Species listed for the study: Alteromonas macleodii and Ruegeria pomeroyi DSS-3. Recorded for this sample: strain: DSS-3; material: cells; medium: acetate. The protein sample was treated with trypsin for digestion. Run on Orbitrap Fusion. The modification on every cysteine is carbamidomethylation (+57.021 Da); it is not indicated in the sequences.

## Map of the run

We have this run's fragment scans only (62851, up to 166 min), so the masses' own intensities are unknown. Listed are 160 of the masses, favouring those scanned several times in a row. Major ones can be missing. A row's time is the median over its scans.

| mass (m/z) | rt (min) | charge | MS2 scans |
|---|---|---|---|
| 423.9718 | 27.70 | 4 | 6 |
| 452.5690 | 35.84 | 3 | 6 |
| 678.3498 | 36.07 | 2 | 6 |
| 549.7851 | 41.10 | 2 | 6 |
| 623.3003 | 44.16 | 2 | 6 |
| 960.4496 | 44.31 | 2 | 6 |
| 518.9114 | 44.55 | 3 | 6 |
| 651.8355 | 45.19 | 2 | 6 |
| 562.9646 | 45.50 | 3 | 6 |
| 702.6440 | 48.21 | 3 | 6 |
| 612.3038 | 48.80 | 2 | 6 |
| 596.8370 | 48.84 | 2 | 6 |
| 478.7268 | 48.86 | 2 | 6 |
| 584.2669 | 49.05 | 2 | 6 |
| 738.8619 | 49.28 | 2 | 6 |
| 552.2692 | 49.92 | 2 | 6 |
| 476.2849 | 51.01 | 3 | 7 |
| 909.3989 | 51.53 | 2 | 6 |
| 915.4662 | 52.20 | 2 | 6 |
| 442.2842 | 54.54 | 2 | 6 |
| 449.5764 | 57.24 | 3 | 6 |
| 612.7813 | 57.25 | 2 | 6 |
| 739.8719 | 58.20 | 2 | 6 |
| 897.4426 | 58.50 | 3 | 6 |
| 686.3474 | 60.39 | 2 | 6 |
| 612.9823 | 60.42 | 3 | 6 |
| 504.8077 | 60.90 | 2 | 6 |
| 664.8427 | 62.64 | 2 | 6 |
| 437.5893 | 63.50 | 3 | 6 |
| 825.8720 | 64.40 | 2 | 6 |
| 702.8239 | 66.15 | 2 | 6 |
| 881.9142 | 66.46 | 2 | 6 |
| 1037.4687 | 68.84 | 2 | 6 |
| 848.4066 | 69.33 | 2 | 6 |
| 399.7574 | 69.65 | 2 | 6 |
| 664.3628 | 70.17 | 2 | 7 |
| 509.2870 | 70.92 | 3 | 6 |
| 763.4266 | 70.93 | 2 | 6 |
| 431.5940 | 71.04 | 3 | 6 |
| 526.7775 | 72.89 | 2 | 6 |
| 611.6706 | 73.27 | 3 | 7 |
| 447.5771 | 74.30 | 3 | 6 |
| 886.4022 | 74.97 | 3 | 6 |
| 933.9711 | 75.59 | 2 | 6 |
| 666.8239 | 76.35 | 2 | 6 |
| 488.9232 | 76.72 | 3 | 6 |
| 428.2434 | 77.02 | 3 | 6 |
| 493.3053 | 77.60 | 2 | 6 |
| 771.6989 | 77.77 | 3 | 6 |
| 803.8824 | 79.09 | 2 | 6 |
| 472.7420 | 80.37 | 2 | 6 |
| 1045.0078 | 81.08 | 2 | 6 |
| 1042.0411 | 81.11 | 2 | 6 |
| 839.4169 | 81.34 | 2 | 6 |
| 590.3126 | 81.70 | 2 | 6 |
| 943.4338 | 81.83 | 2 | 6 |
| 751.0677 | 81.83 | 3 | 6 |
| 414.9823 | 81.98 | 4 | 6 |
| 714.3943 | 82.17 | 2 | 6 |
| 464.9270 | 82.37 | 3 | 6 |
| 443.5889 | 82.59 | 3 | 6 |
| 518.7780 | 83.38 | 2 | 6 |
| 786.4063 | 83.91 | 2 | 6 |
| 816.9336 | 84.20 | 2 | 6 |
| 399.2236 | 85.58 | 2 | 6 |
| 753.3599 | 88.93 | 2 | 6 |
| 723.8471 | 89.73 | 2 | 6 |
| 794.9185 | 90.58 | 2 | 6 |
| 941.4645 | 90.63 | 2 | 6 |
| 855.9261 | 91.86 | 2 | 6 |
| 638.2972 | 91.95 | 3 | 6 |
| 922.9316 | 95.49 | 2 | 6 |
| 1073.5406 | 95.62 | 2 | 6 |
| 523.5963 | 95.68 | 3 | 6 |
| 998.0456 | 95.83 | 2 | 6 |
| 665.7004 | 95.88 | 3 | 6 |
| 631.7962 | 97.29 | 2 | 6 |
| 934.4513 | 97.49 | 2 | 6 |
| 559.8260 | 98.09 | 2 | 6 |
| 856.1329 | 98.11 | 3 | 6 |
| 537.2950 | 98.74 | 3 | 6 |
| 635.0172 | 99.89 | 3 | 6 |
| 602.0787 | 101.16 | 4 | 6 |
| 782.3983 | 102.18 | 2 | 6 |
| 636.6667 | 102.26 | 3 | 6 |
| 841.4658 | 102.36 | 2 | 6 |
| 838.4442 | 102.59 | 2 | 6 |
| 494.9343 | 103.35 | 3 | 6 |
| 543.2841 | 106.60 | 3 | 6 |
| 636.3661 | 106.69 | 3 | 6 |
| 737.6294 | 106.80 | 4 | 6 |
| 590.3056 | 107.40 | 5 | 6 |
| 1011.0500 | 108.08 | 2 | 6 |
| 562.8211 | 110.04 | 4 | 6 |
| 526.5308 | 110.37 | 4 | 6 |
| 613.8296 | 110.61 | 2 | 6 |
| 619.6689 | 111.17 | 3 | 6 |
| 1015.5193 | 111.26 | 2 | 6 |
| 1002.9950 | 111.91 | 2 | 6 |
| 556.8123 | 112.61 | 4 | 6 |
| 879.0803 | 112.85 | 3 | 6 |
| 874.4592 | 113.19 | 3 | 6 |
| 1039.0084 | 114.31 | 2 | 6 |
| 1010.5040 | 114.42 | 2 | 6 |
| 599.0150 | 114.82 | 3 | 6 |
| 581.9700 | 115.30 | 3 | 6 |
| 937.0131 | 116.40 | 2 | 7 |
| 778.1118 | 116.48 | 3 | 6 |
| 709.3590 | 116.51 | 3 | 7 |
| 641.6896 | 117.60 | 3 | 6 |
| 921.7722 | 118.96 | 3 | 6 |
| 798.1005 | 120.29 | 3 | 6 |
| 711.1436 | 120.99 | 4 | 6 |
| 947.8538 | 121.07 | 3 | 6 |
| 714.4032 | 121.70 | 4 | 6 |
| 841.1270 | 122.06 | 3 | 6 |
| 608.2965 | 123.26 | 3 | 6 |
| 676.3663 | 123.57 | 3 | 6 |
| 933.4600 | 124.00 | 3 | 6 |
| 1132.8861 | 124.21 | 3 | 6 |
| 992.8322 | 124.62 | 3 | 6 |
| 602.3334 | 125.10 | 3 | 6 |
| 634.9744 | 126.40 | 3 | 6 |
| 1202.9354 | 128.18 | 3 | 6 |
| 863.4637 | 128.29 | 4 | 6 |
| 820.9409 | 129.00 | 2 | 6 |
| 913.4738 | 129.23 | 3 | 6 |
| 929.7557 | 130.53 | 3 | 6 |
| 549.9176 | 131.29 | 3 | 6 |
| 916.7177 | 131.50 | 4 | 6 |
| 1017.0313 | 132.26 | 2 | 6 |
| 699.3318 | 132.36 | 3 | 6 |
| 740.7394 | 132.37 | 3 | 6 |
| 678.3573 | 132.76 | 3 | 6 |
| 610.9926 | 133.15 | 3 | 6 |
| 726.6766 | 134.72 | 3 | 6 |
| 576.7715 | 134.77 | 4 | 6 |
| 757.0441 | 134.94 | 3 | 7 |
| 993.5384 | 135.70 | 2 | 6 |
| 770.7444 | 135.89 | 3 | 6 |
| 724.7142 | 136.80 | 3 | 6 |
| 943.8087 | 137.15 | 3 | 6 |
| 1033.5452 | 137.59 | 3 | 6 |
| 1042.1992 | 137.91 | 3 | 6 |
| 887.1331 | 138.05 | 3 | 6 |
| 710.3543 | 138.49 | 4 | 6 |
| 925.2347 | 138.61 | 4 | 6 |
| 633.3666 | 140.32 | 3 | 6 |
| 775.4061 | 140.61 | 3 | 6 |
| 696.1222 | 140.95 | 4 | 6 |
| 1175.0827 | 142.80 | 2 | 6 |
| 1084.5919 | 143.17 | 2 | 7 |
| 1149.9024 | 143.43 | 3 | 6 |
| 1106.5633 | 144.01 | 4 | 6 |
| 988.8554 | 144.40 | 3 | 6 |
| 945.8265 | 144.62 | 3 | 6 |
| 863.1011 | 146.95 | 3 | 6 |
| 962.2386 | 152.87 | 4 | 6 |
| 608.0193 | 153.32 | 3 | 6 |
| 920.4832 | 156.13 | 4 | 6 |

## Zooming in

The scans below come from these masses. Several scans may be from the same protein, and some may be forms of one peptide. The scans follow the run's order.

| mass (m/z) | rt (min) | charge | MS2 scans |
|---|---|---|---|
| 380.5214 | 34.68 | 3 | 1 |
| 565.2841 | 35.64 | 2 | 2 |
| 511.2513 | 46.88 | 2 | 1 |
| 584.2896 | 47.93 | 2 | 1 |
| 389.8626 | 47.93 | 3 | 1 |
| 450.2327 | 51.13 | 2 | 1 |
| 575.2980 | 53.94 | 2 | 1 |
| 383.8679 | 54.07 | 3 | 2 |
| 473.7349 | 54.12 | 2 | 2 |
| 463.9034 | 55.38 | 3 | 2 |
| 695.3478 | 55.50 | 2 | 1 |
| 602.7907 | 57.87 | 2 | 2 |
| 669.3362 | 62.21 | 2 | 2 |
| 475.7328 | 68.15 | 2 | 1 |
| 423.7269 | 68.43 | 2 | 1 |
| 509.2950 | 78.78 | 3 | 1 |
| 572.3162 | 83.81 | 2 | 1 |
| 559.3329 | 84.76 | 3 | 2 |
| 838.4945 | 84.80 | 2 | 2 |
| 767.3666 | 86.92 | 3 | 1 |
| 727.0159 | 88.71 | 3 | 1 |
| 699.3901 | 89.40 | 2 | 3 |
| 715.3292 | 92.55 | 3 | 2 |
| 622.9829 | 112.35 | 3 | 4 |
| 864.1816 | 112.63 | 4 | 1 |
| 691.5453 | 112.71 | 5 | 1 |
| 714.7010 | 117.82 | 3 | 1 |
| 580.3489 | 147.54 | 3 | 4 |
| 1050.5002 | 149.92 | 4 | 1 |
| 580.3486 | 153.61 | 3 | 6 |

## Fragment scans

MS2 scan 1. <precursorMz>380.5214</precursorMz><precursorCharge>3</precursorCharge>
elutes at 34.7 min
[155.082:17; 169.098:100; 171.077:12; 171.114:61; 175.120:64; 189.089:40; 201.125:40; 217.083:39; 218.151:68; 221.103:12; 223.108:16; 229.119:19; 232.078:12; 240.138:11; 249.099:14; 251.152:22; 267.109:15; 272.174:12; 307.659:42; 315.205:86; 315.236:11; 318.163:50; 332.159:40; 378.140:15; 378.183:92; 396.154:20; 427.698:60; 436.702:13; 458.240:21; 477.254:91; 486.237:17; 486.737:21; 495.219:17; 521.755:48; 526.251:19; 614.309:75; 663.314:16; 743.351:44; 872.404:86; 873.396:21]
Fragment annotation:
218.151,y2 +AK
378.183,y3 +C
477.254,y4 +V
614.309,y5 +H
307.659,y5^2+
743.351,y6 +E
872.404,y7 +E
436.702,y7^2+
486.237,y8^2+ +V
521.755,y9^2+ +A
169.098,b2 +PA
526.251,b5 +VEE
663.314,b6 +H
332.159,b6^2+
201.125,y2-17
427.698,y7-18^2+
171.114,AV internal
229.119,VE internal
232.078,CA internal
249.099,EH-18 internal
267.109,EH internal
378.140,EEH-18 internal
396.154,EEH internal
495.219,VEEH internal
486.737,y8^2+ M+1
Proposed peptide: PAVEEHVCAK
P(correct): 99%
Lower-ranked matches: none
From: Adenylosuccinate lyase (purB, Q5LR27)

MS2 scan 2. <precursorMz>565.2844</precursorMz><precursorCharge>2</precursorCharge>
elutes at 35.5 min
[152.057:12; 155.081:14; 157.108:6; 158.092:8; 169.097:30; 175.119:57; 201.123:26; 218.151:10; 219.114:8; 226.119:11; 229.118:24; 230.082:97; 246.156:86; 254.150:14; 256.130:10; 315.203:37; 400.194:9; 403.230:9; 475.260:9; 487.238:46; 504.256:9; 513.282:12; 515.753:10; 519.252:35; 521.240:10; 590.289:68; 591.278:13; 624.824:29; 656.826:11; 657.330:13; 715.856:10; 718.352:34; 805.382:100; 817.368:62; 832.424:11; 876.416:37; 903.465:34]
Fragment annotation:
175.119,y1 +R
246.156,y2 +A
519.252,y5 +ASD
590.289,y6 +A
718.352,y7 +Q
805.382,y8 +S
876.416,y9 +A
487.238,y10^2+ +P
515.753,y11^2+ +G
254.150,b3 +VGP
157.108,y1-18
158.092,y1-17
155.081,GP internal
169.097,PA internal
226.119,GPA internal
256.130,PAS internal
Proposed peptide: VGPASQAASDAR
P(correct): 99%
Lower-ranked matches: none
From: ABC transporter, transmembrane ATP-binding protein (SPO0027, Q5LWH4)

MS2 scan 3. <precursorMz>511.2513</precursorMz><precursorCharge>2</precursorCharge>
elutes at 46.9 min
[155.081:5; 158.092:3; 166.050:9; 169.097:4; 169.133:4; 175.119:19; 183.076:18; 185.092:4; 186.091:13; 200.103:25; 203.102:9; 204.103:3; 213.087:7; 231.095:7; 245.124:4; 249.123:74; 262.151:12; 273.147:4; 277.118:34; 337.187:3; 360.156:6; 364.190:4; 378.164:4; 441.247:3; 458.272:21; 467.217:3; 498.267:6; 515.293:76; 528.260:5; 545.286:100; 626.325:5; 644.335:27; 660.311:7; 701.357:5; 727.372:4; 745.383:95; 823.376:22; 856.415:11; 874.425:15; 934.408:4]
Fragment annotation:
175.119,y1 +R
262.151,y2 +S
458.272,y4 +PV
515.293,y5 +G
644.335,y6 +E
745.383,y7 +T
874.425,y8 +E
277.118,b2 +FE
378.164,b3 +T
158.092,y1-17
245.124,y2-17
441.247,y4-17
498.267,y5-17
626.325,y6-18
727.372,y7-18
364.190,y7-18^2+
856.415,y8-18
360.156,b3-18
249.123,a2
155.081,GP internal
203.102,ET-28 internal
213.087,ET-18 internal
231.095,ET internal
Proposed peptide: FETEGPVSR
P(correct): 99%
Lower-ranked matches: none
From: Acetamidase/formamidase family protein (SPO1834, Q5LSD4)

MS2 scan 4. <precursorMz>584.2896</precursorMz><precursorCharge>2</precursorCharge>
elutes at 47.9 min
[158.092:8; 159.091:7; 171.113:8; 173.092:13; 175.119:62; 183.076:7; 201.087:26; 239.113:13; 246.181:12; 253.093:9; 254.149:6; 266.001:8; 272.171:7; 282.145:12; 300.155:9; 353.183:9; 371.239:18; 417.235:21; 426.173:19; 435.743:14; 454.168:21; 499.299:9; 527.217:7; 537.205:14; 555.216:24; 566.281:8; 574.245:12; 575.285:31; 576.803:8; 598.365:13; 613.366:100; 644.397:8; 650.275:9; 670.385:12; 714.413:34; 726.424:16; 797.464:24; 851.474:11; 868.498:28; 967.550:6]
Fragment annotation:
175.119,y1 +R
613.366,y5
714.413,y6 +T
851.474,y7 +H
454.168,b5
555.216,b6 +T
158.092,y1-17
417.235,y7-18^2+
537.205,b6-18
426.173,a5
527.217,a6
575.285,prec-18^2+
239.113,HT internal
253.093,DH internal
Proposed peptide: GGSDHTPLLDR
P(correct): 90%
Lower-ranked matches: none
From: Methylated-DNA--protein-cysteine methyltransferase (ogt, Q5LNR9)
Further peaks fit a co-eluting peptide: EAVAAQVQPVR (2+), giving b2 201.087, b3 300.155, y3 371.239, y4 499.299, y5 598.365, y6 726.424, y7 797.464, y8 868.498

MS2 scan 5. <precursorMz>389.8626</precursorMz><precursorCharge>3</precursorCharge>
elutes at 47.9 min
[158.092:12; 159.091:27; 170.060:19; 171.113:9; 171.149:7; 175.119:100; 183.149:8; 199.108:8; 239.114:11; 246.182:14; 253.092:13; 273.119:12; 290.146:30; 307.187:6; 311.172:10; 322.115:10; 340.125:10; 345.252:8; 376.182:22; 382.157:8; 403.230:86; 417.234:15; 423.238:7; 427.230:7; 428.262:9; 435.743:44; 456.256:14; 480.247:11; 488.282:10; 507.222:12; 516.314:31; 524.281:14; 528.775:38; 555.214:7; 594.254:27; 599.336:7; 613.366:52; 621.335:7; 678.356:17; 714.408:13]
The same neutral mass as scan 4, at another charge and at about the same time. Shared peaks include scan 4's b6, y1, y5 and y6.
Fragment annotation:
175.119,y1 +R
290.146,y2 +D
403.230,y3 +L
516.314,y4 +L
613.366,y5 +P
307.187,y5^2+
714.408,y6 +T
555.214,b6
158.092,y1-17
273.119,y2-17
417.234,y7-18^2+
171.113,TP-28 internal
199.108,TP internal
239.114,HT internal
253.092,DH internal
322.115,SDH-18 internal
340.125,SDH internal
Proposed peptide: GGSDHTPLLDR
P(correct): 99%
Lower-ranked matches: none
From: Methylated-DNA--protein-cysteine methyltransferase (ogt, Q5LNR9)

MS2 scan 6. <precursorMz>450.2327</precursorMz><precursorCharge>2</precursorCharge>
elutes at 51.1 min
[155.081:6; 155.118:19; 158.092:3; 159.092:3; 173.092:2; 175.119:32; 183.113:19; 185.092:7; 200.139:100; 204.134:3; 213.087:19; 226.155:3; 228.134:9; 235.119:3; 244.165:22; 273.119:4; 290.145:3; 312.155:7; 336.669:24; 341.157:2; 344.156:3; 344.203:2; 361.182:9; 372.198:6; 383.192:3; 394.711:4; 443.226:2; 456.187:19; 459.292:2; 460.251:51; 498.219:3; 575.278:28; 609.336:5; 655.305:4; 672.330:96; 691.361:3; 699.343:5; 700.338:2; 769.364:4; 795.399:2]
Fragment annotation:
175.119,y1 +R
290.145,y2 +D
361.182,y3 +A
460.251,y4 +V
575.278,y5 +D
672.330,y6 +P
336.669,y6^2+
228.134,b2 +NI
158.092,y1-17
273.119,y2-17
344.156,y3-17
443.226,y4-17
655.305,y6-17
200.139,a2
185.092,PD-28 internal
213.087,PD internal
312.155,PDV internal
383.192,PDVA internal
498.219,PDVAD internal
Proposed peptide: NIPDVADR
P(correct): 99%
Lower-ranked matches: none
From: RNA polymerase-binding transcription factor DksA (dksA, Q5LQH9)

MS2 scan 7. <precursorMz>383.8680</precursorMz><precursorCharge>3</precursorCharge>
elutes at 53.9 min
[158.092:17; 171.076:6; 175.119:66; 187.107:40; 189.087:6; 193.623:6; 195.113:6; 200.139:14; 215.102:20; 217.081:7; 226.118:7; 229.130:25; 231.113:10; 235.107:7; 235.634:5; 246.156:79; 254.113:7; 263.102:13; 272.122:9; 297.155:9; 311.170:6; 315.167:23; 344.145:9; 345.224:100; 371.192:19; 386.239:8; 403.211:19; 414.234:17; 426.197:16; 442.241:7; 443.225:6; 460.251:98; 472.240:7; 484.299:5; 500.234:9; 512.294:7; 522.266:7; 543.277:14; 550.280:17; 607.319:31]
Fragment annotation:
175.119,y1 +R
246.156,y2 +A
345.224,y3 +V
460.251,y4 +D
607.319,y5 +F
200.139,b2 +AK
315.167,b3 +D
414.234,b4 +V
543.277,b5 +E
158.092,y1-17
229.130,y2-17
442.241,y4-18
443.225,y4-17
297.155,b3-18
386.239,a4
187.107,DV-28 internal
215.102,DV internal
235.107,FD-28 internal
263.102,FD internal
344.145,DVE internal
472.240,KDVE internal
Proposed peptide: AKDVEFDVAR
P(correct): 99%
Lower-ranked matches: none
From: Adenylosuccinate lyase (purB, Q5LR27)

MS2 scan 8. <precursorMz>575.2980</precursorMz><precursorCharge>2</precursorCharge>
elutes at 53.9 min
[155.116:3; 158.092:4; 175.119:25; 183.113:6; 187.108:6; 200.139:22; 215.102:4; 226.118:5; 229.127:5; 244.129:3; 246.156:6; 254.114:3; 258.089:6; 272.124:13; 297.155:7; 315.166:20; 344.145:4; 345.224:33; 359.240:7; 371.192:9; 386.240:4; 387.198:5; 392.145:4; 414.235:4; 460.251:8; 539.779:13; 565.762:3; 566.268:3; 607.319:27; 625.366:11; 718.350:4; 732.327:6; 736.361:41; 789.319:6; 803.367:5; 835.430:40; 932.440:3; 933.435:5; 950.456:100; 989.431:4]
The same neutral mass as scan 7, at another charge and at about the same time. The peaks in common include scan 7's b2, b3, b4, y1, y2, y3, y4 and y5.
Fragment annotation:
175.119,y1 +R
246.156,y2 +A
345.224,y3 +V
460.251,y4 +D
607.319,y5 +F
736.361,y6 +E
835.430,y7 +V
950.456,y8 +D
539.779,y9^2+ +K
200.139,b2 +AK
315.166,b3 +D
414.235,b4 +V
158.092,y1-17
229.127,y2-17
718.350,y6-18
932.440,y8-18
933.435,y8-17
183.113,b2-17
297.155,b3-18
386.240,a4
187.108,DV-28 internal
215.102,DV internal
244.129,KD internal
344.145,DVE internal
392.145,EFD internal
Proposed peptide: AKDVEFDVAR
P(correct): 99%
Lower-ranked matches: none
From: Adenylosuccinate lyase (purB, Q5LR27)

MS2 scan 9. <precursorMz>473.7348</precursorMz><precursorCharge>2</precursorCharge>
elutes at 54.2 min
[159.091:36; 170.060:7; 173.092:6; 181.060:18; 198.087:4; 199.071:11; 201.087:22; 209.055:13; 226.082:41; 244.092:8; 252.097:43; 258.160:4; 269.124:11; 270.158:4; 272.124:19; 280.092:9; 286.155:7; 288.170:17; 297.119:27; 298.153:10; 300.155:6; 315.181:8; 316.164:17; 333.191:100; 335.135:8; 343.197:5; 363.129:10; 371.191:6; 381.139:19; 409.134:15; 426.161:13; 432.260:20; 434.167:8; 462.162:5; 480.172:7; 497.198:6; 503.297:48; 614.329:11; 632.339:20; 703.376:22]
Fragment annotation:
333.191,y2 +WK
432.260,y3 +V
503.297,y4 +A
632.339,y5 +E
703.376,y6 +A
244.092,b2 +EN
315.181,y2-18
316.164,y2-17
614.329,y5-18
226.082,b2-18
297.119,b3-18
426.161,b4-18
497.198,b5-18
173.092,AE-28 internal
201.087,AE internal
258.160,VW-28 internal
272.124,AEA internal
286.155,VW internal
300.155,EAV internal
371.191,AEAV internal
159.091,W immonium
Proposed peptide: ENAEAVWK
P(correct): 99%
Lower-ranked matches: none
From: Adenylosuccinate lyase (purB, Q5LR27)

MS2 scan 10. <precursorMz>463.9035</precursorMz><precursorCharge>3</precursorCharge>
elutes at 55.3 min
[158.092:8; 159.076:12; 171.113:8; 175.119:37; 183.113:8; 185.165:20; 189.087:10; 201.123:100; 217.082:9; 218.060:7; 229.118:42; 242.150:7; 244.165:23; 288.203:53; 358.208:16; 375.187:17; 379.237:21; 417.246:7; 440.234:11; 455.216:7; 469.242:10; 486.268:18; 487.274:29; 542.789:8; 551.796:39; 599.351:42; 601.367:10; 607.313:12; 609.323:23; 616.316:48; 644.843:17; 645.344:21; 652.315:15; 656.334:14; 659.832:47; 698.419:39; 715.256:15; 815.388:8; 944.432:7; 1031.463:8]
Fragment annotation:
175.119,y1 +R
288.203,y2 +L
417.246,y3 +E
601.367,y5 +AL
379.237,y6^2+ +R
487.274,y8^2+ +TD
551.796,y9^2+ +E
616.316,y10^2+ +E
659.832,y11^2+ +S
159.076,b2 +AS
158.092,y1-17
542.789,y9-18^2+
607.313,y10-18^2+
Proposed peptide: ASEETDRALELR
P(correct): 99%
Lower-ranked matches: none
From: RNA polymerase-binding transcription factor DksA (dksA, Q5LQH9)
Further peaks fit a co-eluting peptide: DLVIQNPK (2+), giving b2 229.118, y2 244.165, y3 358.208, y4 486.268, y5 599.351, y6 698.419

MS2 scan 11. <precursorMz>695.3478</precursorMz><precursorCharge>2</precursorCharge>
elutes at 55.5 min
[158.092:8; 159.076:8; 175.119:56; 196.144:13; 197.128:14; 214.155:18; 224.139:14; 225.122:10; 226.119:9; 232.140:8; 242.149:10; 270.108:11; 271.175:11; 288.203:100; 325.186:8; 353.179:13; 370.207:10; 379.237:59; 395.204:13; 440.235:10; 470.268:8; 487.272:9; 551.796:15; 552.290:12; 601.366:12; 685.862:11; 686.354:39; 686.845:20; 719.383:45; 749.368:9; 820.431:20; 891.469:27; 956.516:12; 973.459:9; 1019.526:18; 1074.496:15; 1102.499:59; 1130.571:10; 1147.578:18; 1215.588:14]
The same neutral mass as scan 10, in a different charge state and at about the same time. Shared peaks include scan 10's b2, y1, y2, y5, y6^2+, y8^2+ and y9^2+.
Fragment annotation:
175.119,y1 +R
288.203,y2 +L
601.366,y5 +ALE
379.237,y6^2+ +R
487.272,y8^2+ +TD
551.796,y9^2+ +E
159.076,b2 +AS
973.459,b9
1102.499,b10 +E
1215.588,b11 +L
158.092,y1-17
271.175,y2-17
956.516,y8-17
270.108,b3-18
470.268,RALE internal
Proposed peptide: ASEETDRALELR
P(correct): 90%
Lower-ranked matches: none
From: RNA polymerase-binding transcription factor DksA (dksA, Q5LQH9)
Further peaks fit a co-eluting peptide: QLQQATPQVYGR (2+), giving y2 232.140, b2 242.149, b3 370.207, y3 395.204, y6 719.383, y7 820.431, y8 891.469, y9 1019.526, y10 1147.578

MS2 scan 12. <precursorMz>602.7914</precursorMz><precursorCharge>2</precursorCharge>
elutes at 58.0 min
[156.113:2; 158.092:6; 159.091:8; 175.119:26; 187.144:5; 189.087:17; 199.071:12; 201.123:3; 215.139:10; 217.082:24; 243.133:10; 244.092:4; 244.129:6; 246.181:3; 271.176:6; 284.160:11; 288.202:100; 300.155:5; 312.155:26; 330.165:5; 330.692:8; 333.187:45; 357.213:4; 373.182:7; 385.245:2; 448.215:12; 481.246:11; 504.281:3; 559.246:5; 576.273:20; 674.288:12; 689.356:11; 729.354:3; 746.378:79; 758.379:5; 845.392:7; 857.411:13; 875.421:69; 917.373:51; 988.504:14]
Fragment annotation:
175.119,y1 +R
333.187,y3 +GT
448.215,y4 +D
576.273,y5 +Q
689.356,y6 +L
746.378,y7 +G
875.421,y8 +E
988.504,y9 +I
217.082,b2 +DT
330.165,b3 +I
158.092,y1-17
559.246,y5-17
729.354,y7-17
857.411,y8-18
199.071,b2-18
312.155,b3-18
189.087,a2
187.144,TI-28 internal
215.139,TI internal
243.133,IE internal
244.092,QD internal
300.155,IEG internal
Proposed peptide: DTIEGLQDGTR
P(correct): 99%
Lower-ranked matches: none
From: RNA polymerase-binding transcription factor DksA (dksA, Q5LQH9)

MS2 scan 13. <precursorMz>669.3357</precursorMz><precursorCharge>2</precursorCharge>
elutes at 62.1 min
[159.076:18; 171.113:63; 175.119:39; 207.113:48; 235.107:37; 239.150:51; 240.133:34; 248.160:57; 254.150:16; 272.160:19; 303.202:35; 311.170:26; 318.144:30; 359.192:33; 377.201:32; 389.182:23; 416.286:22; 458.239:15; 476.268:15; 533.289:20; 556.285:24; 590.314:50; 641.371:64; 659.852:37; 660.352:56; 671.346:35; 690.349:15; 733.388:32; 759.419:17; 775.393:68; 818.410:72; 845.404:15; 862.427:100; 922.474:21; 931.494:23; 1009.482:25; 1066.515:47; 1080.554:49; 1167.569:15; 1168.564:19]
Fragment annotation:
248.160,y2 +TK
377.201,y3 +E
476.268,y4 +V
533.289,y5 +G
590.314,y6 +G
775.393,y8 +GQ
862.427,y9 +S
1009.482,y10 +F
1066.515,y11 +G
1167.569,y12 +T
171.113,b2 +GL
272.160,b3 +T
359.192,y3-18
845.404,y9-17
254.150,b3-18
311.170,b4-18
458.239,b5-18
159.076,TG internal
207.113,FS-28 internal
235.107,FS internal
1168.564,y12 M+1
Proposed peptide: GLTGFSGQGGVETK
P(correct): 99%
Lower-ranked matches: none
From: Methylated-DNA--protein-cysteine methyltransferase (ogt, Q5LNR9)
Further peaks fit a co-eluting peptide: QKGTYDEVLGVK (2+), giving y3 303.202, y4 416.286, y7 759.419, y10 1080.554

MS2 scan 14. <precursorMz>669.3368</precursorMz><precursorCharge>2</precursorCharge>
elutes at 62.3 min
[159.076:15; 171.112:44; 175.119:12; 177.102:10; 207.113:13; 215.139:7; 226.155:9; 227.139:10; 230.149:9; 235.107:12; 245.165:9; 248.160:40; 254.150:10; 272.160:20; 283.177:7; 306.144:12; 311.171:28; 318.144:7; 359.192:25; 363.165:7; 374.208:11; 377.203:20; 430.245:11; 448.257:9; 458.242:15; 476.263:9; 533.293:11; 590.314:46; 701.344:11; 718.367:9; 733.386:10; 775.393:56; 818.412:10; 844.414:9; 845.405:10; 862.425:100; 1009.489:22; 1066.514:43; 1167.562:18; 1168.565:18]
Same precursor as scan 13 and at about the same time. Recurring here: scan 13's y3, y5, y6, y8, y9, y10, y11 and y12.
Fragment annotation:
248.160,y2 +TK
377.203,y3 +E
533.293,y5 +GV
590.314,y6 +G
718.367,y7 +Q
775.393,y8 +G
862.425,y9 +S
1009.489,y10 +F
1066.514,y11 +G
1167.562,y12 +T
171.112,b2 +GL
272.160,b3 +T
230.149,y2-18
359.192,y3-18
701.344,y7-17
844.414,y9-18
845.405,y9-17
254.150,b3-18
311.171,b4-18
458.242,b5-18
159.076,TG internal
207.113,FS-28 internal
215.139,LT internal
235.107,FS internal
306.144,TGF internal
1168.565,y12 M+1
Proposed peptide: GLTGFSGQGGVETK
P(correct): 99%
Lower-ranked matches: none
From: Methylated-DNA--protein-cysteine methyltransferase (ogt, Q5LNR9)

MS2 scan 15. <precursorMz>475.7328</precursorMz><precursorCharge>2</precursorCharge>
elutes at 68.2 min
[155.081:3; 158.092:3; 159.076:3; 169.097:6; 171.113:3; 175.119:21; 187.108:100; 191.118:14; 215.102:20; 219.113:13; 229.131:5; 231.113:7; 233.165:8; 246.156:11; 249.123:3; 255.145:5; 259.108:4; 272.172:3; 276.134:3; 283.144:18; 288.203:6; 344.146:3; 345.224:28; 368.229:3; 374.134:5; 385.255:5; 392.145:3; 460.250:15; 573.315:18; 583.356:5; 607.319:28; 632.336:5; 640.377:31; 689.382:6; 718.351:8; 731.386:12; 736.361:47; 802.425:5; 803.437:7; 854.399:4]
Against scan 8, this peptide measures about 199.13 Da lighter. Shared peaks include that scan's y1, y2, y3, y4, y5 and y6. Moved by the same mass: that scan's b4 to 215.102 (b2 here).
Fragment annotation:
175.119,y1 +R
246.156,y2 +A
345.224,y3 +V
460.250,y4 +D
607.319,y5 +F
736.361,y6 +E
215.102,b2 +DV
344.146,b3 +E
158.092,y1-17
229.131,y2-17
718.351,y6-18
187.108,a2
171.113,VA internal
374.134,EFD-18 internal
392.145,EFD internal
Proposed peptide: DVEFDVAR
P(correct): 99%
Lower-ranked matches: none
From: Adenylosuccinate lyase (purB, Q5LR27)

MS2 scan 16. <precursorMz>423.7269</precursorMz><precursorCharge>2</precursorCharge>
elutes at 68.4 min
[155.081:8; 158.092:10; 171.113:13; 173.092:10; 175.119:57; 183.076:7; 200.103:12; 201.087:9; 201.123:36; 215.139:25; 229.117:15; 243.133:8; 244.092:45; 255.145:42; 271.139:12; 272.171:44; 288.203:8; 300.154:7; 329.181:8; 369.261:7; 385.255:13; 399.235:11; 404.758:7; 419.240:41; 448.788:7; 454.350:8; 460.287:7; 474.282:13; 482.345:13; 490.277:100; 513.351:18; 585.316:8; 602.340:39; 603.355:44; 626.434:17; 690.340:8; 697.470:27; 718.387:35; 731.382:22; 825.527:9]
Fragment annotation:
175.119,y1 +R
272.171,y2 +P
419.240,y3 +F
490.277,y4 +A
603.355,y5 +L
718.387,y6 +D
244.092,b3 +GAD
158.092,y1-17
255.145,y2-17
201.123,DL-28 internal
229.117,DL internal
Proposed peptide: GADLAFPR
P(correct): 99%
Lower-ranked matches: none
From: Acetamidase/formamidase family protein (SPO1834, Q5LSD4)
Further peaks fit a co-eluting peptide: AVEAAQALKLPR (3+), giving b2 171.113, b3 300.154, y3 385.255, y4 513.351, y5 626.434, y6 697.470, y7 825.527

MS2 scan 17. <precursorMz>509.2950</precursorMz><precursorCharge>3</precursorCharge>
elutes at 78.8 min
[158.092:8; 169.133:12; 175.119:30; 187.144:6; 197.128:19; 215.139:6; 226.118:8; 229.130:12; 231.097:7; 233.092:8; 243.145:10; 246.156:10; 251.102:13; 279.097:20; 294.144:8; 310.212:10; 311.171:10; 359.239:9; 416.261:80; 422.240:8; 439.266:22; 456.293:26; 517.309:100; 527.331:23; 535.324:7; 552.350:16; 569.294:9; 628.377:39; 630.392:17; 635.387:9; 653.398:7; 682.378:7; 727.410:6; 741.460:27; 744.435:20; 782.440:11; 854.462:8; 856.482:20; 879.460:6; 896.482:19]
Fragment annotation:
175.119,y1 +R
246.156,y2 +A
359.239,y3 +L
416.261,y4 +G
517.309,y5 +T
630.392,y6 +L
744.435,y7 +N
243.145,b2 +KN
439.266,b4 +PV
552.350,b5 +L
653.398,b6 +T
782.440,b7 +E
896.482,b8 +N
158.092,y1-17
229.130,y2-17
727.410,y7-17
226.118,b2-17
422.240,b4-17
535.324,b5-17
635.387,b6-18
879.460,b8-17
169.133,PV-28 internal
187.144,LT-28 internal
197.128,PV internal
215.139,LT internal
231.097,TE internal
310.212,PVL internal
311.171,NPV internal
Proposed peptide: KNPVLTENLTGLAR
P(correct): 99%
Lower-ranked matches: none
From: Adenylosuccinate lyase (purB, Q5LR27)

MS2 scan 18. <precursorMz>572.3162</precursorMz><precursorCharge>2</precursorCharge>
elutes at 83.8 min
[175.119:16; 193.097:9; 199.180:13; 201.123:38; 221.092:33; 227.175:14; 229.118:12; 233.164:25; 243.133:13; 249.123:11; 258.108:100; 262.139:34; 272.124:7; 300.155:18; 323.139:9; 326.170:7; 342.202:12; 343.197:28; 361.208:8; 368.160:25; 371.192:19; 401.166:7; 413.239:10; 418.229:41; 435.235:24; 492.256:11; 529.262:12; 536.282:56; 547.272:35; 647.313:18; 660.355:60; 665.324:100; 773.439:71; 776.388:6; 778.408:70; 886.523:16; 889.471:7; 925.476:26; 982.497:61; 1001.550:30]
Fragment annotation:
262.139,y2 +DK
361.208,y3 +V
418.229,y4 +G
547.272,y5 +E
660.355,y6 +L
773.439,y7 +L
886.523,y8 +I
1001.550,y9 +D
258.108,b3 +AAD
371.192,b4 +I
343.197,y3-18
529.262,y5-18
199.180,IL-28 internal
201.123,DI-28 internal
227.175,IL internal
229.118,DI internal
243.133,LE internal
272.124,GVD internal
300.155,ADI internal
342.202,DIL internal
401.166,EGVD internal
413.239,ADIL internal
Proposed peptide: AADILLEGVDK
P(correct): 99%
Lower-ranked matches: none
From: Adenylosuccinate lyase (purB, Q5LR27)
Further peaks fit a co-eluting peptide: YGFIETPYR (2+), giving y1 175.119, b2 221.092, b3 368.160, y3 435.235, y4 536.282, y5 665.324, y6 778.408, y7 925.476, y8 982.497

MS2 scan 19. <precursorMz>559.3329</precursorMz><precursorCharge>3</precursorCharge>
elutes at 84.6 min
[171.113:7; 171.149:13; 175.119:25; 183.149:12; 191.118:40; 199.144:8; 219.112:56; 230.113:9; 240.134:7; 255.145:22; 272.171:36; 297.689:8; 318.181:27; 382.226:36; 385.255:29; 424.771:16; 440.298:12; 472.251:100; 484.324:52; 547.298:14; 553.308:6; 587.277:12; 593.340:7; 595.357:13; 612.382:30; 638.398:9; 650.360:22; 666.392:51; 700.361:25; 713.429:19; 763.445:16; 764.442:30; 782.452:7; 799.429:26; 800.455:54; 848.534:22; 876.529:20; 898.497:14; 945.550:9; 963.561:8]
Fragment annotation:
175.119,y1 +R
272.171,y2 +P
385.255,y3 +I
484.324,y4 +V
612.382,y5 +Q
713.429,y6 +T
800.455,y7 +S
171.113,b2 +LG
440.298,b4 +LR
666.392,b6 +PE
763.445,b7 +P
382.226,b7^2+
876.529,b8 +I
963.561,b9 +S
255.145,y2-17
595.357,y5-17
782.452,y7-18
945.550,b9-18
638.398,a6
848.534,a8
230.113,TQ internal
Proposed peptide: LGLRPEPISTQVIPR
P(correct): 99%
Lower-ranked matches: none
From: Adenylosuccinate lyase (purB, Q5LR27)
Further peaks fit a co-eluting peptide: AFVVLDPAER (2+), giving b2 219.112, b3 318.181, y4 472.251, y5 587.277, y6 700.361, y7 799.429, y8 898.497

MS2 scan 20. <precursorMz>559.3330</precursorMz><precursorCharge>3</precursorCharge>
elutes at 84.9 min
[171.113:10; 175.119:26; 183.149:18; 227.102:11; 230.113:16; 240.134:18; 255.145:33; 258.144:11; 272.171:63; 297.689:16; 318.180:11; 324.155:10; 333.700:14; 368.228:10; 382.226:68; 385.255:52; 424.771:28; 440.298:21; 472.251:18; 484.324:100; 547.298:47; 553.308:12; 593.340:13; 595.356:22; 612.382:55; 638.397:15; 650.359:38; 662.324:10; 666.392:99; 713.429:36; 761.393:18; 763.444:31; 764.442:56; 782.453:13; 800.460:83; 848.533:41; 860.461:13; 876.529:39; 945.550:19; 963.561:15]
The same precursor as scan 19 and at about the same time. Shared peaks include scan 19's b9, y1, y2, y3, y4, y5, y6 and y7.
Fragment annotation:
175.119,y1 +R
272.171,y2 +P
385.255,y3 +I
484.324,y4 +V
612.382,y5 +Q
713.429,y6 +T
800.460,y7 +S
171.113,b2 +LG
440.298,b4 +LR
666.392,b6 +PE
333.700,b6^2+
763.444,b7 +P
382.226,b7^2+
876.529,b8 +I
963.561,b9 +S
255.145,y2-17
368.228,y3-17
595.356,y5-17
782.453,y7-18
945.550,b9-18
638.397,a6
848.533,a8
227.102,PE internal
230.113,TQ internal
324.155,PEP internal
Proposed peptide: LGLRPEPISTQVIPR
P(correct): 99%
Lower-ranked matches: none
From: Adenylosuccinate lyase (purB, Q5LR27)
Further peaks fit a co-eluting peptide: ASVVVDPFGAR (2+), giving b3 258.144, y5 547.298, y6 662.324, y7 761.393, y8 860.461

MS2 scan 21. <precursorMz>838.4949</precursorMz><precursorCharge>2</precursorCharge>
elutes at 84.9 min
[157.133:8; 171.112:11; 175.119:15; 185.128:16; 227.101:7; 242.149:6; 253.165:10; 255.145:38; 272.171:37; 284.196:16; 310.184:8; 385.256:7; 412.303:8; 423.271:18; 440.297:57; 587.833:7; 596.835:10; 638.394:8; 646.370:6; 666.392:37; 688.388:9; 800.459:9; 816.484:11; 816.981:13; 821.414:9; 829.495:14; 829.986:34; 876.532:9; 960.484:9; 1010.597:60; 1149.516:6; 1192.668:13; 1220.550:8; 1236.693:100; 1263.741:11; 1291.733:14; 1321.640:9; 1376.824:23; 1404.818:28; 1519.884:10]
Same neutral mass as scan 19, at another charge and at about the same time. Recurring here: that scan's b2, b4, b6, b8, y1, y2, y3 and y7.
Fragment annotation:
175.119,y1 +R
272.171,y2 +P
385.256,y3 +I
800.459,y7
1010.597,y9 +PI
1236.693,y11 +PE
171.112,b2 +LG
284.196,b3 +L
440.297,b4 +R
666.392,b6 +PE
876.532,b8 +PI
1192.668,b11 +STQ
596.835,b11^2+
1291.733,b12 +V
646.370,b12^2+
1404.818,b13 +I
255.145,y2-17
688.388,y12-17^2+
423.271,b4-17
587.833,b11-18^2+
412.303,a4
638.394,a6
1263.741,a12
1376.824,a13
829.495,prec-18^2+
829.986,prec-17^2+
227.101,PE internal
Proposed peptide: LGLRPEPISTQVIPR
P(correct): 99%
Lower-ranked matches: none
From: Adenylosuccinate lyase (purB, Q5LR27)

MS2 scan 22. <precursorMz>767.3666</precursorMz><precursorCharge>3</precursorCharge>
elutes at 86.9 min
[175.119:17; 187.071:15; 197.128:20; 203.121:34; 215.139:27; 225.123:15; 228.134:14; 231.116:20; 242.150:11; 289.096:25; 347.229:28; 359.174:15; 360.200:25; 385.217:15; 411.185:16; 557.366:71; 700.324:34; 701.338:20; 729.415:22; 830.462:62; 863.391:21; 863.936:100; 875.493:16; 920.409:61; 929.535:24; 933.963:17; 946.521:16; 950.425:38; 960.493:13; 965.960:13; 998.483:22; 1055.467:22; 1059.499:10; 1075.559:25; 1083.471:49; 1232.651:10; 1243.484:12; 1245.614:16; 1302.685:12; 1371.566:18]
Fragment annotation:
347.229,y3 +SLK
557.366,y5 +PI
729.415,y7 +GD
830.462,y8 +T
929.535,y9 +V
385.217,b3 +RID
700.324,b6 +EGE
863.391,b7 +Y
920.409,b8 +G
1083.471,b9 +Y
1371.566,b11 +CQ
187.071,EG internal
228.134,QV internal
289.096,CQ internal
Proposed peptide: RIDEGEYGYCQVTGDPISLK
P(correct): 99%
Lower-ranked matches: none
From: RNA polymerase-binding transcription factor DksA (dksA, Q5LQH9)
Further peaks fit a co-eluting peptide: MVAGVEASALNETLK (2+), giving b2 231.116, b4 359.174, y9 946.521, y10 1075.559, y13 1302.685

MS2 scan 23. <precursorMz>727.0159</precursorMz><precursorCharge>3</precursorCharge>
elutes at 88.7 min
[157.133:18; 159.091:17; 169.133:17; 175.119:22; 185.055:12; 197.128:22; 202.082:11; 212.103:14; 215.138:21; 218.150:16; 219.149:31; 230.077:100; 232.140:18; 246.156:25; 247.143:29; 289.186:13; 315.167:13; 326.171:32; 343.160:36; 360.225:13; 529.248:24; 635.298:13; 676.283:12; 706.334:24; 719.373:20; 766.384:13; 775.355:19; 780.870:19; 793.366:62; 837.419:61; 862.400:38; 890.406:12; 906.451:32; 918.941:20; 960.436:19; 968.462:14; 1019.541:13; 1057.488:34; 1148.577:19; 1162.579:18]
Fragment annotation:
218.150,y2 +AK
289.186,y3 +A
360.225,y4 +A
780.870,y15^2+
862.400,y16^2+ +Y
918.941,y17^2+ +L
230.077,b2 +DN
343.160,b3 +L
960.436,y9-17
202.082,a2
315.167,a3
Proposed peptide: DNLLYGRPDASEDEMIAAAK
P(correct): 90%
Lower-ranked matches: none
From: ABC transporter, transmembrane ATP-binding protein (SPO0027, Q5LWH4)

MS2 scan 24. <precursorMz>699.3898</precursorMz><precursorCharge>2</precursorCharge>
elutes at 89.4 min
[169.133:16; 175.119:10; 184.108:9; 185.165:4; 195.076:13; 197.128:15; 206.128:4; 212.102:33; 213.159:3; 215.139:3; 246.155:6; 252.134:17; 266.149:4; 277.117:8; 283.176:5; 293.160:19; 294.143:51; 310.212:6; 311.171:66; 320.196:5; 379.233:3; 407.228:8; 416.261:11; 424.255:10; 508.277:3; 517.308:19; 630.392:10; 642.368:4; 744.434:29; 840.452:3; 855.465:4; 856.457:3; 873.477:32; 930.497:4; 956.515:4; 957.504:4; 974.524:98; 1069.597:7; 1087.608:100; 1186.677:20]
Compared with scan 17, the neutral mass is about 128.10 Da lighter. Recurring here: scan 17's y1, y2, y4, y5, y6 and y7. Moved by the same mass: scan 17's b4 to 311.171 (b3 here), b5 to 424.255 (b4 here).
Fragment annotation:
175.119,y1 +R
246.155,y2 +A
416.261,y4 +GL
517.308,y5 +T
630.392,y6 +L
744.434,y7 +N
873.477,y8 +E
974.524,y9 +T
1087.608,y10 +L
1186.677,y11 +V
642.368,y12^2+ +P
212.102,b2 +NP
311.171,b3 +V
424.255,b4 +L
855.465,y8-18
856.457,y8-17
956.515,y9-18
957.504,y9-17
1069.597,y10-18
195.076,b2-17
293.160,b3-18
294.143,b3-17
407.228,b4-17
508.277,b5-17
184.108,a2
283.176,a3
169.133,PV-28 internal
185.165,VL-28 internal
197.128,PV internal
213.159,VL internal
215.139,LT internal
310.212,PVL internal
Proposed peptide: NPVLTENLTGLAR
P(correct): 99%
Lower-ranked matches: none
From: Adenylosuccinate lyase (purB, Q5LR27)

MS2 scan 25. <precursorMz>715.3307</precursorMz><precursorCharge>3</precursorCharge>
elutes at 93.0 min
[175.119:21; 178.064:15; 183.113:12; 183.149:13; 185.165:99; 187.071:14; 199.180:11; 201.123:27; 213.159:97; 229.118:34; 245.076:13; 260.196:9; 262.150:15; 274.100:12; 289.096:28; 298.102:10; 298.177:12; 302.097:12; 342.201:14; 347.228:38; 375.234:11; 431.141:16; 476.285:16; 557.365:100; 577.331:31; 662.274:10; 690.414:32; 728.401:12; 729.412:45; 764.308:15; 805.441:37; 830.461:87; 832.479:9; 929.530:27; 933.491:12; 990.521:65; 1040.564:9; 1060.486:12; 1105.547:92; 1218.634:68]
Compared with scan 22, the neutral mass is about 156.11 Da lighter. Shared peaks include scan 22's y3, y5, y7, y8 and y9. Moved by the same mass: scan 22's b8 to 764.308 (b7 here).
Fragment annotation:
260.196,y2 +LK
347.228,y3 +S
557.365,y5 +PI
729.412,y7 +GD
830.461,y8 +T
929.530,y9 +V
229.118,b2 +ID
764.308,b7
1040.564,y10-17
201.123,a2
274.100,TGD internal
298.177,PIS internal
302.097,DEG internal
431.141,DEGE internal
Proposed peptide: IDEGEYGYCQVTGDPISLK
P(correct): 90%
Lower-ranked matches: none
From: RNA polymerase-binding transcription factor DksA (dksA, Q5LQH9)
Further peaks fit a co-eluting peptide: VLLDGQDLTTLSR (2+), giving y1 175.119, b2 213.159, y2 262.150, y3 375.234, y4 476.285, y5 577.331, y6 690.414, y7 805.441, y9 990.521, y10 1105.547, y11 1218.634

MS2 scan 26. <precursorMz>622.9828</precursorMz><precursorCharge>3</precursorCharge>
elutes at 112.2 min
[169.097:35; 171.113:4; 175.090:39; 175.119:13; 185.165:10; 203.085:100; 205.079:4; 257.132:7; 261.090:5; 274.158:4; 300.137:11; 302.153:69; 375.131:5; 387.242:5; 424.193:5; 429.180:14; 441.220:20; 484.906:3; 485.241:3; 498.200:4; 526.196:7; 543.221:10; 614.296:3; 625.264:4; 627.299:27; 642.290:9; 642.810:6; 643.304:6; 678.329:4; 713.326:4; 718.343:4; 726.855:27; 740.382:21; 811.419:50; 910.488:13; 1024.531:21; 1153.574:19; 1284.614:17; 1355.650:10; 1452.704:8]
Fragment annotation:
175.119,y1 +R
441.220,y3 +HE
627.299,y4 +W
740.382,y5 +L
811.419,y6 +A
910.488,y7 +V
1024.531,y8 +N
1153.574,y9 +E
1284.614,y10 +M
642.810,y10^2+
1355.650,y11 +A
678.329,y11^2+
1452.704,y12 +P
726.855,y12^2+
203.085,b2 +MA
302.153,b3 +V
424.193,y3-17
718.343,y12-17^2+
175.090,a2
274.158,a3
169.097,PA internal
171.113,AV internal
261.090,ME internal
300.137,PAM internal
375.131,MEN internal
429.180,PAME internal
543.221,PAMEN internal
642.290,PAMENV internal
Proposed peptide: MAVIPAMENVALWHER
P(correct): 99%
Lower-ranked matches: none
From: Adenylosuccinate lyase (purB, Q5LR27)

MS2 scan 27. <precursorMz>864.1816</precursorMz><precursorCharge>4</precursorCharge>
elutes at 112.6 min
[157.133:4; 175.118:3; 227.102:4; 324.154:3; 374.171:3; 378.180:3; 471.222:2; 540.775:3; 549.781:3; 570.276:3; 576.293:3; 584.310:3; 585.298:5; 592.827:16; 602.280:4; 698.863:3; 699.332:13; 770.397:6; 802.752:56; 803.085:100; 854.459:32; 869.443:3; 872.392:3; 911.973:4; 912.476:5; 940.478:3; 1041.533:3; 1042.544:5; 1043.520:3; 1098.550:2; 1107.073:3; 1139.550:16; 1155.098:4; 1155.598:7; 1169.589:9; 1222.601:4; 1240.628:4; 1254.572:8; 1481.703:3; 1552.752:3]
Fragment annotation:
378.180,y3 +CAK
872.392,y7
1139.550,y10 +PAV
570.276,y10^2+
1254.572,y11 +D
1481.703,y13 +NI
1552.752,y14 +A
869.443,b8
940.478,b9 +A
1041.533,b10 +T
1098.550,b11 +G
549.781,b11^2+
1169.589,b12 +A
585.298,b12^2+
540.775,b11-18^2+
576.293,b12-18^2+
Proposed peptide: LQGARDEVATGAISGAVGTFANIDPAVEEHVCAK
P(correct): 90%
Lower-ranked matches: none
From: Adenylosuccinate lyase (purB, Q5LR27)

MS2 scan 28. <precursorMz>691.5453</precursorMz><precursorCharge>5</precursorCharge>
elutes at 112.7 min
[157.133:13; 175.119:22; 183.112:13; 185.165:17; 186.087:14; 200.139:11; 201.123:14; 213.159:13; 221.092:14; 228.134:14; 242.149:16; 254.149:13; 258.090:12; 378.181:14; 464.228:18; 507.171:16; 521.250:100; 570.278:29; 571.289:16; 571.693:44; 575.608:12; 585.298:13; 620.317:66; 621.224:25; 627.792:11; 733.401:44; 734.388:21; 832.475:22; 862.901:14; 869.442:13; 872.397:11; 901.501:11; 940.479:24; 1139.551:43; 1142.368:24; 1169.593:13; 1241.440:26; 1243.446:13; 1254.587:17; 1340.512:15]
The same neutral mass as scan 27, in a different charge state and at about the same time. Recurring here: that scan's b9, b12, b12^2+, y3, y7, y10, y10^2+ and y11.
Fragment annotation:
378.181,y3 +CAK
872.397,y7
1139.551,y10 +PAV
570.278,y10^2+
1254.587,y11 +D
627.792,y11^2+
242.149,b2 +LQ
869.442,b8
940.479,b9 +A
1169.593,b12 +TGA
585.298,b12^2+
200.139,y2-18
201.123,y2-17
228.134,GAV internal
Proposed peptide: LQGARDEVATGAISGAVGTFANIDPAVEEHVCAK
P(correct): 60%
Lower-ranked matches: something else, 40%
From: Adenylosuccinate lyase (purB, Q5LR27), if the peptide is right

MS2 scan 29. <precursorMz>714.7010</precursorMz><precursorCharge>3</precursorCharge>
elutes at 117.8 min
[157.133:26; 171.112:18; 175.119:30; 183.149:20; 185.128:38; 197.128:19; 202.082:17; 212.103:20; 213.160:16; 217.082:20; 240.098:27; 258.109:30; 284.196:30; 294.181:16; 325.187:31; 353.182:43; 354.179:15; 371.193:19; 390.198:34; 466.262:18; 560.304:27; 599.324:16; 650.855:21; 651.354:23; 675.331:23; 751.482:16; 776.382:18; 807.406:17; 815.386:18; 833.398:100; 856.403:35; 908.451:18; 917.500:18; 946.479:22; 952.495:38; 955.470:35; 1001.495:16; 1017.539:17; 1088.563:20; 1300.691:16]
Fragment annotation:
390.198,y3 +NEK
560.304,y5 +GI
675.331,y6 +D
776.382,y7 +T
833.398,y8 +G
946.479,y9 +L
1088.563,y11 +AA
258.109,b2 +EQ
371.193,b3 +L
856.403,b8
955.470,b9 +V
815.386,y8-18
240.098,b2-18
353.182,b3-18
466.262,b4-18
157.133,LA-28 internal
171.112,VA internal
185.128,LA internal
217.082,TD internal
Proposed peptide: EQLLADADVVAALGTDGINEK
P(correct): 99%
Lower-ranked matches: none
From: Adenylosuccinate lyase (purB, Q5LR27)

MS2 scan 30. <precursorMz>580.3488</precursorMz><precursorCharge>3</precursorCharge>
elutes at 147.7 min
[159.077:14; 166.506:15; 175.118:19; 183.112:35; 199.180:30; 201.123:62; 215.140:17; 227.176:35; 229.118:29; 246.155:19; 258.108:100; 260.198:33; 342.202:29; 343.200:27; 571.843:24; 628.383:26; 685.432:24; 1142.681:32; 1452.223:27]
Fragment annotation:
260.198,y2 +LK
1142.681,y11
571.843,y11^2+
628.383,y12^2+ +L
258.108,b3 +AAD
342.202,DIL internal
343.200,VDK internal
Proposed peptide: AADILLEGVDKVLAALK
P(correct): 90%
Lower-ranked matches: none
From: Adenylosuccinate lyase (purB, Q5LR27)

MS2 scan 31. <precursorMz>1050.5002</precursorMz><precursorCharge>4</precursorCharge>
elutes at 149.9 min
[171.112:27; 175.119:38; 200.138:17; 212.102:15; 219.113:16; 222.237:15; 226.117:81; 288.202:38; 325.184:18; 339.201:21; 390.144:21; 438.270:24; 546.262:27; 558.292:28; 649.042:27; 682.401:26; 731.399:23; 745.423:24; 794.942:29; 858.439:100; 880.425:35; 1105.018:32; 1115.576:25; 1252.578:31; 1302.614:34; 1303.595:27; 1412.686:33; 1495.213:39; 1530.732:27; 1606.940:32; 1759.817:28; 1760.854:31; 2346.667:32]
Fragment annotation: no assignments
Proposed peptide: not identified

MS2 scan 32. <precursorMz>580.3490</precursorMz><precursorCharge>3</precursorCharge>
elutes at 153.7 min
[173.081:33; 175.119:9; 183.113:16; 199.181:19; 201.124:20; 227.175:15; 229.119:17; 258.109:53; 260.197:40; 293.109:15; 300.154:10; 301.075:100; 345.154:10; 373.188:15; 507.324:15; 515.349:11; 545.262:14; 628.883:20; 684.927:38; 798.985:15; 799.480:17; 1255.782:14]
Fragment annotation:
260.197,y2 +LK
515.349,y5 +LAA
507.324,y10^2+
1255.782,y12 +LE
684.927,y13^2+ +L
798.985,y15^2+ +DI
258.109,b3 +AAD
300.154,ADI internal
799.480,y15^2+ M+1
Proposed peptide: AADILLEGVDKVLAALK
P(correct): 90%
Lower-ranked matches: none
From: Adenylosuccinate lyase (purB, Q5LR27)

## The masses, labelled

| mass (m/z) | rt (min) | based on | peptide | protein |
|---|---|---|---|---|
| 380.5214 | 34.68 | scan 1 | PAVEEHVCAK | purB |
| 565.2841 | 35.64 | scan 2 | VGPASQAASDAR | ABC transporter, transmembrane ATP-binding protein (Q5LWH4) |
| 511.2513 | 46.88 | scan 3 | FETEGPVSR | Acetamidase/formamidase family protein (Q5LSD4) |
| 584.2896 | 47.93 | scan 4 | GGSDHTPLLDR | ogt |
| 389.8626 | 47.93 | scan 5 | GGSDHTPLLDR | ogt |
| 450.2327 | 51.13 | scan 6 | NIPDVADR | dksA |
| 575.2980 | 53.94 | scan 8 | AKDVEFDVAR | purB |
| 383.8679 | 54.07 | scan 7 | AKDVEFDVAR | purB |
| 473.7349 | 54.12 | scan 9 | ENAEAVWK | purB |
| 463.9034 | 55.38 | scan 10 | ASEETDRALELR | dksA |
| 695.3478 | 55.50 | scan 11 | ASEETDRALELR | dksA |
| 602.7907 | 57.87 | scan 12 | DTIEGLQDGTR | dksA |
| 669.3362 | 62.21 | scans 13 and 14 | GLTGFSGQGGVETK | ogt |
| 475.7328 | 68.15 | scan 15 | DVEFDVAR | purB |
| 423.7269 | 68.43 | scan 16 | GADLAFPR | Acetamidase/formamidase family protein (Q5LSD4) |
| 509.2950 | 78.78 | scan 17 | KNPVLTENLTGLAR | purB |
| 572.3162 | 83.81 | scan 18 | AADILLEGVDK | purB |
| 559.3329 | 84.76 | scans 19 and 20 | LGLRPEPISTQVIPR | purB |
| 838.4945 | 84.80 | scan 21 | LGLRPEPISTQVIPR | purB |
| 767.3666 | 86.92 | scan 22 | RIDEGEYGYCQVTGDPISLK | dksA |
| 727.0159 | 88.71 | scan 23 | DNLLYGRPDASEDEMIAAAK | ABC transporter, transmembrane ATP-binding protein (Q5LWH4) |
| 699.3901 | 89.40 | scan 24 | NPVLTENLTGLAR | purB |
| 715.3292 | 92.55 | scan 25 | IDEGEYGYCQVTGDPISLK | dksA |
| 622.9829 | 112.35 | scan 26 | MAVIPAMENVALWHER | purB |
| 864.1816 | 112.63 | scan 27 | LQGARDEVATGAISGAVGTFANIDPAVEEHVCAK | purB |
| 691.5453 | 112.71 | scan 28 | LQGARDEVATGAISGAVGTFANIDPAVEEHVCAK (uncertain) | purB, if the peptide is right |
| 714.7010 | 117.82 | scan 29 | EQLLADADVVAALGTDGINEK | purB |
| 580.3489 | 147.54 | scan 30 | AADILLEGVDKVLAALK | purB |
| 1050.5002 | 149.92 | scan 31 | unassigned | - |
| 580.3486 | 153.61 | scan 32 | AADILLEGVDKVLAALK | purB |

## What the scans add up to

- Scans 1, 7, 8, 9, 15, 17, 18, 19, 20, 21, 24, 26, 27, 29, 30 and 32: 12 peptides of Adenylosuccinate lyase (purB, Q5LR27). These scans cover residues 43-60, 112-128, 171-219, 272-285, 289-304 and 394-414 of its 434 residues. Scan 28 may belong here too.
- Scans 2 and 23: 2 peptides of ABC transporter, transmembrane ATP-binding protein (SPO0027, Q5LWH4). These scans cover residues 206-217 and 453-472 of its 612 residues.
- Scans 3 and 16: 2 peptides of Acetamidase/formamidase family protein (SPO1834, Q5LSD4). These scans cover residues 220-236 of its 312 residues.
- Scans 4, 5, 13 and 14: 2 peptides of Methylated-DNA--protein-cysteine methyltransferase (ogt, Q5LNR9). These scans cover residues 30-40 and 123-136 of its 150 residues.
- Scans 6, 10, 11, 12, 22 and 25: 5 peptides of RNA polymerase-binding transcription factor DksA (dksA, Q5LQH9). These scans cover residues 63-93 and 111-130 of its 158 residues.